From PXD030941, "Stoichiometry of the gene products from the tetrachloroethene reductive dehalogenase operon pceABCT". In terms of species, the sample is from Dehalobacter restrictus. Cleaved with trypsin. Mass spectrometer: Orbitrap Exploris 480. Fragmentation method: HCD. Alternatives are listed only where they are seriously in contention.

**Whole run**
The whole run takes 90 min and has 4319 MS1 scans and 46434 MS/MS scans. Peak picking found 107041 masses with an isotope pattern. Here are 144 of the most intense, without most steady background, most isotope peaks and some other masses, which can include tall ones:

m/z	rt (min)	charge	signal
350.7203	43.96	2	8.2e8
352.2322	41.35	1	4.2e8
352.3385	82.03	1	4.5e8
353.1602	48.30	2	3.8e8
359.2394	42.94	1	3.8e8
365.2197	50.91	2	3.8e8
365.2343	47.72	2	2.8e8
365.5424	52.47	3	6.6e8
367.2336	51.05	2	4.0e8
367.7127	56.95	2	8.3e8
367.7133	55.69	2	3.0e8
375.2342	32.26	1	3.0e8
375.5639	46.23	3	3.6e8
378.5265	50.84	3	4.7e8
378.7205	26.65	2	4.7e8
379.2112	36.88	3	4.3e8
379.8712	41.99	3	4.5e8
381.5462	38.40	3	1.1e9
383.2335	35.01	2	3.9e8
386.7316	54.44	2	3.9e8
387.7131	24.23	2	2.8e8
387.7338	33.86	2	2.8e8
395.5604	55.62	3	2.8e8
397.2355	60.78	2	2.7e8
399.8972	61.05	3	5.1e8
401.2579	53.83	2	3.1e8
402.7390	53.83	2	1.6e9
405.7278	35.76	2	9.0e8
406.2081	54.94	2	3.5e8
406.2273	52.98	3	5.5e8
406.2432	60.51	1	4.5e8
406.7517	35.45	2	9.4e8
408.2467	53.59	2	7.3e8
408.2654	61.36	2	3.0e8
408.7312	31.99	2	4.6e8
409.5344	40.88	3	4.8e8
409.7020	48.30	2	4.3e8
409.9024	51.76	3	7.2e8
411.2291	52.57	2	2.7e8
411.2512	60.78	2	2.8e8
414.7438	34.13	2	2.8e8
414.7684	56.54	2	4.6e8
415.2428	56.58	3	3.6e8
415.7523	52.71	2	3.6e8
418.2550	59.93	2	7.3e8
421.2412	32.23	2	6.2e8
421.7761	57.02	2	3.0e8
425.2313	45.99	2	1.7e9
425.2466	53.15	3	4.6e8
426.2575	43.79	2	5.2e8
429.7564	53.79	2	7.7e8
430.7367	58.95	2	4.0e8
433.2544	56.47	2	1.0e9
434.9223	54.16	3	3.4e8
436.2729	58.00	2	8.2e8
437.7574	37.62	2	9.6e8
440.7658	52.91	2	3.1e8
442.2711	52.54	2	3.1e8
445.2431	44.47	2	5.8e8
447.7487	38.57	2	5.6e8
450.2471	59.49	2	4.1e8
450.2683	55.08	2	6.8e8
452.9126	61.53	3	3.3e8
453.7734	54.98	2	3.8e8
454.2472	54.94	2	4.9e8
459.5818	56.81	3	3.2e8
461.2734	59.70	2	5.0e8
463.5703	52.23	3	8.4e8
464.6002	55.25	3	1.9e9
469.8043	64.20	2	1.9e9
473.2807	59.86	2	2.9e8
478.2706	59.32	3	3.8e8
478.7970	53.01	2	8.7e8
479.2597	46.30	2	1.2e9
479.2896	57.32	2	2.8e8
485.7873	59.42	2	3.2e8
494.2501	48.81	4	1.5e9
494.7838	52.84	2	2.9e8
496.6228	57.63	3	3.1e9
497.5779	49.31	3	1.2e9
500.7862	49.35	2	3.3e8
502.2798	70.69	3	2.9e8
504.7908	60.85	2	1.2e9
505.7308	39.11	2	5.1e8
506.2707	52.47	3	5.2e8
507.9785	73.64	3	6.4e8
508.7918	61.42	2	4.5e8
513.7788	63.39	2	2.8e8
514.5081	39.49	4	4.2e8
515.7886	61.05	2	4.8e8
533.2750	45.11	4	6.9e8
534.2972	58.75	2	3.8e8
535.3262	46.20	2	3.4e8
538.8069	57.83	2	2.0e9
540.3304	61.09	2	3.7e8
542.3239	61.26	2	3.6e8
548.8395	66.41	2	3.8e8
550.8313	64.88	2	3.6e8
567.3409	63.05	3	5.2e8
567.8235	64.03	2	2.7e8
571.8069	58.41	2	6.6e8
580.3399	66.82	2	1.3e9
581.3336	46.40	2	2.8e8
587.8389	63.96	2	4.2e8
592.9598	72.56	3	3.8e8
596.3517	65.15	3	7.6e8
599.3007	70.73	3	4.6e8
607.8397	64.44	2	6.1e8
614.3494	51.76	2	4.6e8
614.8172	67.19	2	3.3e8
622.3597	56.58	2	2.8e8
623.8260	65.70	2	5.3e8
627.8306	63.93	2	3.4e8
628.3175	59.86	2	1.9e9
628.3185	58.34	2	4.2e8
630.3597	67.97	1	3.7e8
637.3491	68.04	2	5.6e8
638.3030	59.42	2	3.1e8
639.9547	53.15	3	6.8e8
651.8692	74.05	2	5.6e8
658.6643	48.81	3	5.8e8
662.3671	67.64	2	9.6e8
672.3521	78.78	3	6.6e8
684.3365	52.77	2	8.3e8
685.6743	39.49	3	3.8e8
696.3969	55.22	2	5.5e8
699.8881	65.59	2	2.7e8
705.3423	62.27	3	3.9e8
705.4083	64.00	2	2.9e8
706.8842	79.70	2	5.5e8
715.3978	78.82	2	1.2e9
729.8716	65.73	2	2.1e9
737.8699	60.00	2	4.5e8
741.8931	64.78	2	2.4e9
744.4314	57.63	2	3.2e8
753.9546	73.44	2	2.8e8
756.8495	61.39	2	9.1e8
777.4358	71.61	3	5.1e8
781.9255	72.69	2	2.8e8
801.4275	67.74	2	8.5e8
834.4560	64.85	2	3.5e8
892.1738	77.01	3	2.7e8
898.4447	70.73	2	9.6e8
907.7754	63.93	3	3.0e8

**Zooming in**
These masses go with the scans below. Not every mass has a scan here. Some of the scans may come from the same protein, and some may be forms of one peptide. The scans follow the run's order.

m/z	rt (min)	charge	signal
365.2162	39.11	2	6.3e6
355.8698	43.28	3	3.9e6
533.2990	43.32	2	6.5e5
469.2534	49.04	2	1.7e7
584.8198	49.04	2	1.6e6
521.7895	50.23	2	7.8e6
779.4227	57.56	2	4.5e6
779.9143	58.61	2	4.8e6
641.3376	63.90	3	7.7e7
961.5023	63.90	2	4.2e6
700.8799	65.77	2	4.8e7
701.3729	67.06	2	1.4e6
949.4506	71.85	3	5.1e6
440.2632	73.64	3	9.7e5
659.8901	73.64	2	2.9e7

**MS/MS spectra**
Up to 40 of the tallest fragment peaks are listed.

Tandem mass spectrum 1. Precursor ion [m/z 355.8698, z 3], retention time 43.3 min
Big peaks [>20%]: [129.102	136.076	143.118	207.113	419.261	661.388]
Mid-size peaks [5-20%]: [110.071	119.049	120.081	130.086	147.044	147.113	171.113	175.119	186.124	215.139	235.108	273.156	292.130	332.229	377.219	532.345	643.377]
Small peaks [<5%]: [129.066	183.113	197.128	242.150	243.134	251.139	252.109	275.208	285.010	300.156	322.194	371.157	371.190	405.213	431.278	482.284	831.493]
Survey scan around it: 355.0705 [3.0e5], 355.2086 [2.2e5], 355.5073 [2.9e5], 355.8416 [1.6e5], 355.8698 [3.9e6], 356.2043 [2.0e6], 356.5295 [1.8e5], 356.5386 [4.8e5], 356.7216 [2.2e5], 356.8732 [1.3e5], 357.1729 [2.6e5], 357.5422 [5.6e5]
Explained peaks:
mz,ion
147.11,y1
275.21,y2
332.23,y3
419.26,y4
532.35,y5
661.39,y6
831.49,y8
235.11,b2
292.13,b3
405.21,b4
129.10,y1-H2O
130.09,y1-NH3
643.38,y6-H2O
322.19,y6-H2O^2
207.11,a2
377.22,a4
129.07,internal AG
143.12,internal GI-CO
171.11,internal GI
186.12,internal GK
215.14,internal IE-CO
242.15,internal AGI
243.13,internal IE
273.16,internal SGK
300.16,internal GIE
371.19,internal AGIE
136.08,imm(Y)
Best match: YAGIEISGKK - 0.99
From: D-3-phosphoglycerate dehydrogenase (GQ588_01340, A0A857DFJ4)

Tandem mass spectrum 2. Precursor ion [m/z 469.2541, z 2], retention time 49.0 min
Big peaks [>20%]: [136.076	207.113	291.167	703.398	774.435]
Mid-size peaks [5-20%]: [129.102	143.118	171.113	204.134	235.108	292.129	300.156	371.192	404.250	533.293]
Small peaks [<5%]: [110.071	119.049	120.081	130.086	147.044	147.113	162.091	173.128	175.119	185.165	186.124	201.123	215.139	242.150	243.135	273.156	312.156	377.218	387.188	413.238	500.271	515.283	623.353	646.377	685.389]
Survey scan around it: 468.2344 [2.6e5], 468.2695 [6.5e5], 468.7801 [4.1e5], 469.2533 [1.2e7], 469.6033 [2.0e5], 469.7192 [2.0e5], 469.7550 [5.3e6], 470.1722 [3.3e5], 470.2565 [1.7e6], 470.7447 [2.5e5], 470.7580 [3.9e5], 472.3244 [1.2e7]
Compared with scan 1, the neutral mass is about 128.09 Da lighter. Recurring here: scan 1's b2, b3 and y1. Shifted by that mass: scan 1's y3 to 204.13 (y2 here), y4 to 291.17 (y3 here), y5 to 404.25 (y4 here), y6 to 533.29 (y5 here), y8 to 703.40 (y7 here).
Explained peaks:
mz,ion
147.11,y1
204.13,y2
291.17,y3
404.25,y4
533.29,y5
646.38,y6
703.40,y7
774.44,y8
235.11,b2
292.13,b3
129.10,y1-H2O
130.09,y1-NH3
186.12,y2-H2O
273.16,y3-H2O
515.28,y5-H2O
685.39,y7-H2O
207.11,a2
143.12,internal GI-CO
171.11,internal GI
173.13,internal IS-CO
201.12,internal IS
215.14,internal IE-CO
242.15,internal AGI
243.14,internal IE
300.16,internal GIE
371.19,internal AGIE
387.19,internal EISG
413.24,internal GIEI
136.08,imm(Y)
Best match: YAGIEISGK - 0.99
From: D-3-phosphoglycerate dehydrogenase (GQ588_01340, A0A857DFJ4)

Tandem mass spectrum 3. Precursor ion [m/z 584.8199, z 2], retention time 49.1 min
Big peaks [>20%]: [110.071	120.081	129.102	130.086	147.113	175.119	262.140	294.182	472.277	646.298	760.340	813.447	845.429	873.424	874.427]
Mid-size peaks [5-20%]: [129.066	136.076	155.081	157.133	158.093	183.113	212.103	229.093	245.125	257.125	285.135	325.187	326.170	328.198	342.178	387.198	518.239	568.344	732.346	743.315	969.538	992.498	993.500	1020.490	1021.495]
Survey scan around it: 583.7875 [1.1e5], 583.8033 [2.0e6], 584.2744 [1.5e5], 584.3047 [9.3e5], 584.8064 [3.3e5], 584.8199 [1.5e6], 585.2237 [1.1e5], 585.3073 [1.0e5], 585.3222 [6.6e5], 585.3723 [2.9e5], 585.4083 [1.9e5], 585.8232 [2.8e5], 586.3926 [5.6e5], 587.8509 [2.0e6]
Explained peaks:
mz,ion
147.11,y1
262.14,y2
472.28,y4
813.45,y7
969.54,y9
129.07,b2
257.13,b4
129.10,y1-H2O
130.09,y1-NH3
325.19,internal NIP
326.17,internal PID
342.18,internal NNI
Best match: AGAGVNNIPIDK - 0.50 or AGAGVNNIPLDK - 0.50
From: D-3-phosphoglycerate dehydrogenase (GQ588_01340, A0A857DFJ4)
Likely also present: RTEMQNIFK [z=2] - y2 294.18, b3 387.20, b4 518.24, b5 646.30, b6 760.34, b7 873.42, b8 1020.49

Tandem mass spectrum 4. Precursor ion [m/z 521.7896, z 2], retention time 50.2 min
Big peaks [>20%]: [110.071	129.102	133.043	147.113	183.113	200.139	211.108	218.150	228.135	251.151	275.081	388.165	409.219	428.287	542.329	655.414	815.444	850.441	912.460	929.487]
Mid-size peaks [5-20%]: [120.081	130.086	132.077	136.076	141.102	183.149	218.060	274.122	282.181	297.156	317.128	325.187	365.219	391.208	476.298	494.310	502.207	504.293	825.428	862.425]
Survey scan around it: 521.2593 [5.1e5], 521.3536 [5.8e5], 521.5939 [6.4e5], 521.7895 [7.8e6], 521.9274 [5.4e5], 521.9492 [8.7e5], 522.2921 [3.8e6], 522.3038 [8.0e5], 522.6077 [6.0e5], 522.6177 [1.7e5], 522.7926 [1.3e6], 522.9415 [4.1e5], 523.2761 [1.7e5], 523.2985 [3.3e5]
Explained peaks:
mz,ion
147.11,y1
218.15,y2
428.29,y4
542.33,y5
655.41,y6
815.44,y7
929.49,y8
228.14,b2
388.17,b3
825.43,b7
129.10,y1-H2O
130.09,y1-NH3
912.46,y8-NH3
211.11,b2-NH3
200.14,a2
274.12,internal C(+57.02)L
275.08,internal NC(+57.02)
282.18,internal PIA
325.19,internal LNP
502.21,internal NC(+57.02)LN
133.04,imm(C(cam))
Best match: INC(+57.02)LNPIAK - 0.99
From: D-3-phosphoglycerate dehydrogenase (GQ588_01340, A0A857DFJ4)

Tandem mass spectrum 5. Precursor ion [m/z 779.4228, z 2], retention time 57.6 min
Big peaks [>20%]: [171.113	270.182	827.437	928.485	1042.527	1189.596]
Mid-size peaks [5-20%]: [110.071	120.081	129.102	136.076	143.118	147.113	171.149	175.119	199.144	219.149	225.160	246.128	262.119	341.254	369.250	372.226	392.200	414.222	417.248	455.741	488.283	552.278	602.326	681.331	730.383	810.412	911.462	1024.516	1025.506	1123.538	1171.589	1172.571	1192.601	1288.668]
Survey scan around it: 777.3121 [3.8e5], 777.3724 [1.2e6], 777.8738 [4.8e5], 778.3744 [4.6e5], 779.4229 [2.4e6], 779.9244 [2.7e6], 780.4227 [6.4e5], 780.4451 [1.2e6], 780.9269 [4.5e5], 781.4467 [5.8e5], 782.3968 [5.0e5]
Explained peaks:
mz,ion
147.11,y1
417.25,y4
488.28,y5
602.33,y6
730.38,y8
827.44,y9
414.22,y9^2
928.49,y10
1042.53,y11
1189.60,y12
1288.67,y13
171.11,b2
270.18,b3
369.25,b4
129.10,y1-H2O
810.41,y9-NH3
911.46,y10-NH3
455.74,y10-H2O^2
1024.52,y11-H2O
1025.51,y11-NH3
1171.59,y12-H2O
1172.57,y12-NH3
143.12,a2
341.25,a4
171.15,internal VV-CO
199.14,internal VV
262.12,internal FN
120.08,imm(F)
Best match: GIVVFNTPGANANGVK - 0.99
From: D-3-phosphoglycerate dehydrogenase (GQ588_01340, A0A857DFJ4)

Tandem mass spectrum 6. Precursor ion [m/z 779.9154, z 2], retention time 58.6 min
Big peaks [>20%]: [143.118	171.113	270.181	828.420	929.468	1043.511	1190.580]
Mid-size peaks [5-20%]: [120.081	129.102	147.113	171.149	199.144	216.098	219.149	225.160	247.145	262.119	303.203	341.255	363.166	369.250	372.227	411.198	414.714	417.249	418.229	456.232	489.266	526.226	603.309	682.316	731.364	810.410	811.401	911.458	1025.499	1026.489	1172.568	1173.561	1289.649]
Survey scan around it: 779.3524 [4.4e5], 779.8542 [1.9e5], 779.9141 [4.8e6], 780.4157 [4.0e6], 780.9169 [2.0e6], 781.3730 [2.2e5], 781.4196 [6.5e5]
Compared with scan 5, this peptide measures about 0.99 Da heavier. Shared peaks include scan 5's b2, b3, b4 and y1. Shifted by that mass: scan 5's y4 to 418.23, y5 to 489.27, y6 to 603.31, y8 to 731.36, y9 to 828.42.
Explained peaks:
mz,ion
147.11,y1
303.20,y3
418.23,y4
489.27,y5
603.31,y6
731.36,y8
828.42,y9
414.71,y9^2
929.47,y10
1043.51,y11
1190.58,y12
1289.65,y13
171.11,b2
270.18,b3
369.25,b4
129.10,y1-H2O
811.40,y9-NH3
911.46,y10-H2O
456.23,y10-H2O^2
1025.50,y11-H2O
1026.49,y11-NH3
1172.57,y12-H2O
1173.56,y12-NH3
143.12,a2
341.26,a4
171.15,internal VV-CO
199.14,internal VV
216.10,internal NT
219.15,internal VF-CO
247.15,internal VF
262.12,internal FN
363.17,internal FNT
411.20,internal PGANA
526.23,internal PGANAN(+0.98)
120.08,imm(F)
Best match: GIVVFNTPGANAN(+0.98)GVK - 0.98
From: D-3-phosphoglycerate dehydrogenase (GQ588_01340, A0A857DFJ4)

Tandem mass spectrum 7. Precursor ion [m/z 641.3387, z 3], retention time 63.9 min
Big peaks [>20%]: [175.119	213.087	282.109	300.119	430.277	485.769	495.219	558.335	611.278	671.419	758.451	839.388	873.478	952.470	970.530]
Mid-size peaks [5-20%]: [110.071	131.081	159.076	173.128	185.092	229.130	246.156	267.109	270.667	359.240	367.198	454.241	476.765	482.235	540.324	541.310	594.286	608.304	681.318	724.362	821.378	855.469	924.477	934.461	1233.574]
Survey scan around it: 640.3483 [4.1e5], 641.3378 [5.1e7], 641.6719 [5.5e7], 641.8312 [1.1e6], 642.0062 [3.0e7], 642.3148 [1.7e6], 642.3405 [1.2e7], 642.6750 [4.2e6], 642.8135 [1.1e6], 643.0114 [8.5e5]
Explained peaks:
mz,ion
175.12,y1
246.16,y2
359.24,y3
430.28,y4
558.34,y5
671.42,y6
758.45,y7
873.48,y8
970.53,y9
485.77,y9^2
159.08,b2
482.24,b5
611.28,b6
724.36,b7
839.39,b8
952.47,b9
229.13,y2-NH3
541.31,y5-NH3
855.47,y8-H2O
476.77,y9-H2O^2
821.38,b8-H2O
934.46,b9-H2O
1233.57,b12-H2O
131.08,a2
454.24,a5
924.48,a9
185.09,internal PD-CO
213.09,internal PD
267.11,internal HE
282.11,internal PDS-H2O
300.12,internal PDS
495.22,internal HELD
110.07,imm(H)
Best match: SASVHELDLPDSLQAIAR - 0.99
From: D-3-phosphoglycerate dehydrogenase (GQ588_01340, A0A857DFJ4)

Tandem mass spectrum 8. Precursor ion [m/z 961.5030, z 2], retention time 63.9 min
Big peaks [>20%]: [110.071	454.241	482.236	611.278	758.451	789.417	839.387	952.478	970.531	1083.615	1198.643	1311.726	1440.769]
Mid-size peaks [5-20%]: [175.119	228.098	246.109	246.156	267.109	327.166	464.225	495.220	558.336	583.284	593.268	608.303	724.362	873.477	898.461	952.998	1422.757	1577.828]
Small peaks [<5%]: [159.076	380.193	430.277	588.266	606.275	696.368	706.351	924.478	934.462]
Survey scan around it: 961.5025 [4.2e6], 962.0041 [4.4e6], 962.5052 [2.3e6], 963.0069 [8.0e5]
The same neutral mass as scan 7, at another charge and at about the same time. Shared peaks include that scan's b9, y1, y2, y4, y5, y7, y8 and y9.
Explained peaks:
mz,ion
175.12,y1
246.16,y2
430.28,y4
558.34,y5
758.45,y7
873.48,y8
970.53,y9
1083.62,y10
1198.64,y11
1311.73,y12
1440.77,y13
1577.83,y14
789.42,y14^2
159.08,b2
246.11,b3
482.24,b5
611.28,b6
724.36,b7
839.39,b8
952.48,b9
1422.76,y13-H2O
228.10,b3-H2O
327.17,b4-H2O
464.23,b5-H2O
593.27,b6-H2O
706.35,b7-H2O
934.46,b9-H2O
454.24,a5
583.28,a6
696.37,a7
924.48,a9
953.00,prec-NH3^2
267.11,internal HE
380.19,internal HEL
495.22,internal HELD
110.07,imm(H)
Best match: SASVHELDLPDSLQAIAR - 0.99
From: D-3-phosphoglycerate dehydrogenase (GQ588_01340, A0A857DFJ4)

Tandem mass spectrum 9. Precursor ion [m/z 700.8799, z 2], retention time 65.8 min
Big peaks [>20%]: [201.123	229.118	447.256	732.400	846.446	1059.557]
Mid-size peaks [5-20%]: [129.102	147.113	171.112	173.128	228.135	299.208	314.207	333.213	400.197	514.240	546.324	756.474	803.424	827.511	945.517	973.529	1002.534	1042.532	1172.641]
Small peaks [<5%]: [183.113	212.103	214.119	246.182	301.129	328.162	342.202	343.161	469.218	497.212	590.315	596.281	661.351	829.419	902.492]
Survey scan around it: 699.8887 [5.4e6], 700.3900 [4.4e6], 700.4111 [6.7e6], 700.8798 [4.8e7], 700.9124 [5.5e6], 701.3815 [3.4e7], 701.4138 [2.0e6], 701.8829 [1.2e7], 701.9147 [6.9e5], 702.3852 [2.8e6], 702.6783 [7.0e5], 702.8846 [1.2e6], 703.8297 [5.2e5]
Explained peaks:
mz,ion
147.11,y1
246.18,y2
333.21,y3
447.26,y4
546.32,y5
732.40,y6
846.45,y7
945.52,y8
1002.53,y9
1059.56,y10
1172.64,y11
229.12,b2
342.20,b3
129.10,y1-H2O
829.42,y7-NH3
1042.53,y10-NH3
201.12,a2
314.21,a3
171.11,internal IG
214.12,internal VN
228.14,internal IGG
301.13,internal NW
328.16,internal GGVN
400.20,internal VNW
514.24,internal NWVN
Best match: DIIGGVNWVNSVK - 0.99
From: D-3-phosphoglycerate dehydrogenase (GQ588_01340, A0A857DFJ4)

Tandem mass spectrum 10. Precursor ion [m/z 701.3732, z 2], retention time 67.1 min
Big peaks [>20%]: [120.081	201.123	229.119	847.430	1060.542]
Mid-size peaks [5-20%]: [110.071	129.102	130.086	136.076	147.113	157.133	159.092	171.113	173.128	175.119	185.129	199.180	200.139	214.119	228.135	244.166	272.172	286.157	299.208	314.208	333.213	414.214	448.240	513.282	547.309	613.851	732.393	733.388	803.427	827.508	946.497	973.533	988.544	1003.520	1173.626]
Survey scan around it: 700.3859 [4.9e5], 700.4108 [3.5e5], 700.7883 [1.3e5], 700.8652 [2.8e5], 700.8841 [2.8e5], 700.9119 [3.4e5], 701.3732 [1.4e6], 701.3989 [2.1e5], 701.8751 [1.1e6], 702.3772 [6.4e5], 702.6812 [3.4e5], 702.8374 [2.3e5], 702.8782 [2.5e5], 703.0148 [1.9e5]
Relative to scan 9, the neutral mass is about 0.99 Da heavier. The peaks in common include scan 9's b2, y1 and y3. Shifted by that mass: that scan's y4 to 448.24, y5 to 547.31, y6 to 733.39, y7 to 847.43, y8 to 946.50.
Explained peaks:
mz,ion
147.11,y1
333.21,y3
448.24,y4
547.31,y5
733.39,y6
847.43,y7
946.50,y8
1003.52,y9
1060.54,y10
1173.63,y11
229.12,b2
129.10,y1-H2O
130.09,y1-NH3
201.12,a2
314.21,a3
171.11,internal IG
214.12,internal VN
228.14,internal IGG
286.16,internal WV
159.09,imm(W)
Best match: DIIGGVNWVN(+0.98)SVK - 0.99
From: D-3-phosphoglycerate dehydrogenase (GQ588_01340, A0A857DFJ4)

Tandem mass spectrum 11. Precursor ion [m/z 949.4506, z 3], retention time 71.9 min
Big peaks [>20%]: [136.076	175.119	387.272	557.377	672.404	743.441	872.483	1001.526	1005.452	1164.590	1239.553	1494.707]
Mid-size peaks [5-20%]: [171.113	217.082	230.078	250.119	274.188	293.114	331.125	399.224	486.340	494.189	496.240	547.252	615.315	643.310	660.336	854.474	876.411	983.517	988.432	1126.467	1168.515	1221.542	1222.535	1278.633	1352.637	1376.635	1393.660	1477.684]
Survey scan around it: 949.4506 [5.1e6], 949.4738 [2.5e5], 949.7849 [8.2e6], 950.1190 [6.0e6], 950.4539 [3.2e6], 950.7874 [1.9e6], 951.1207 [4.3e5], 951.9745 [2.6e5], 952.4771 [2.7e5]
Explained peaks:
mz,ion
175.12,y1
274.19,y2
387.27,y3
486.34,y4
557.38,y5
672.40,y6
743.44,y7
872.48,y8
1001.53,y9
1164.59,y10
1278.63,y11
1393.66,y12
1494.71,y13
171.11,b2
399.22,b4
660.34,b6
876.41,b8
1005.45,b9
1168.52,b10
1239.55,b11
1352.64,b12
854.47,y8-H2O
983.52,y9-H2O
1376.64,y12-NH3
1477.68,y13-NH3
496.24,b5-NH3
643.31,b6-NH3
988.43,b9-NH3
1221.54,b11-H2O
1222.54,b11-NH3
217.08,internal SE
230.08,internal DN
293.11,internal EY
331.13,internal TDN
494.19,internal TDNY
136.08,imm(Y)
Best match: IGLDNFSEEYAITDNYEEADAVLVR - 0.99
From: D-3-phosphoglycerate dehydrogenase (GQ588_01340, A0A857DFJ4)

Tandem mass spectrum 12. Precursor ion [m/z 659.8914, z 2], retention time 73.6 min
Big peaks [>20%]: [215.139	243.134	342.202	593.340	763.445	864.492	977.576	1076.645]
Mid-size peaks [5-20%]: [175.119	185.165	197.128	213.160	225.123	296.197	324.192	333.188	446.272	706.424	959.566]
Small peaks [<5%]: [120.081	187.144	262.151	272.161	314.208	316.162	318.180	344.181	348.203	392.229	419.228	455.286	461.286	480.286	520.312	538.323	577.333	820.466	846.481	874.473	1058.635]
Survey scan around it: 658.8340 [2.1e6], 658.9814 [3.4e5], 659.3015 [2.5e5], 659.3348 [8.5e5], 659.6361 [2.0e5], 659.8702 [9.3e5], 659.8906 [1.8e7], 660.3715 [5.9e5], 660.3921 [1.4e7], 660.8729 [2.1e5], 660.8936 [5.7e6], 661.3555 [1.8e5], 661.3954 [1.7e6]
Explained peaks:
mz,ion
175.12,y1
262.15,y2
333.19,y3
446.27,y4
593.34,y5
706.42,y6
763.45,y7
864.49,y8
977.58,y9
1076.65,y10
243.13,b2
342.20,b3
455.29,b4
316.16,y3-NH3
846.48,y8-H2O
959.57,y9-H2O
480.29,y9-H2O^2
1058.64,y10-H2O
225.12,b2-H2O
324.19,b3-H2O
538.32,b5-H2O
215.14,a2
314.21,a3
185.17,internal LV-CO
213.16,internal LV
272.16,internal LTG
318.18,internal GLF
419.23,internal TGLF
120.08,imm(F)
Best match: ELVLTGLFLASR - 0.99
From: D-3-phosphoglycerate dehydrogenase (GQ588_01340, A0A857DFJ4)

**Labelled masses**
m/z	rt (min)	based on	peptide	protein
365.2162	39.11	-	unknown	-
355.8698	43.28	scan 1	YAGIEISGKK	D-3-phosphoglycerate dehydrogenase (A0A857DFJ4)
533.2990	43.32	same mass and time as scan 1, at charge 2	YAGIEISGKK	D-3-phosphoglycerate dehydrogenase (A0A857DFJ4)
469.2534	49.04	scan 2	YAGIEISGK	D-3-phosphoglycerate dehydrogenase (A0A857DFJ4)
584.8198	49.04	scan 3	AGAGVNNIPIDK (I or L uncertain)	D-3-phosphoglycerate dehydrogenase (A0A857DFJ4)
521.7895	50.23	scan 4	INC(+57.02)LNPIAK	D-3-phosphoglycerate dehydrogenase (A0A857DFJ4)
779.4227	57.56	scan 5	GIVVFNTPGANANGVK	D-3-phosphoglycerate dehydrogenase (A0A857DFJ4)
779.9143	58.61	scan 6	GIVVFNTPGANAN(+0.98)GVK	D-3-phosphoglycerate dehydrogenase (A0A857DFJ4)
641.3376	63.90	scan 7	SASVHELDLPDSLQAIAR	D-3-phosphoglycerate dehydrogenase (A0A857DFJ4)
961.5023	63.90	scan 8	SASVHELDLPDSLQAIAR	D-3-phosphoglycerate dehydrogenase (A0A857DFJ4)
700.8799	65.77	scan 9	DIIGGVNWVNSVK	D-3-phosphoglycerate dehydrogenase (A0A857DFJ4)
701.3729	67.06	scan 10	DIIGGVNWVN(+0.98)SVK	D-3-phosphoglycerate dehydrogenase (A0A857DFJ4)
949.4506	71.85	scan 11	IGLDNFSEEYAITDNYEEADAVLVR	D-3-phosphoglycerate dehydrogenase (A0A857DFJ4)
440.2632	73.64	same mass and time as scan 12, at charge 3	ELVLTGLFLASR	D-3-phosphoglycerate dehydrogenase (A0A857DFJ4)
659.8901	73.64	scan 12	ELVLTGLFLASR	D-3-phosphoglycerate dehydrogenase (A0A857DFJ4)

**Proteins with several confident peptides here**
- Scans 1, 2, 3, 4, 5, 6, 7, 8, 9, 10, 11 and 12: 9 peptides of D-3-phosphoglycerate dehydrogenase (GQ588_01340, A0A857DFJ4). These scans cover residues 4-67, 72-112 and 128-137 of its 387 residues.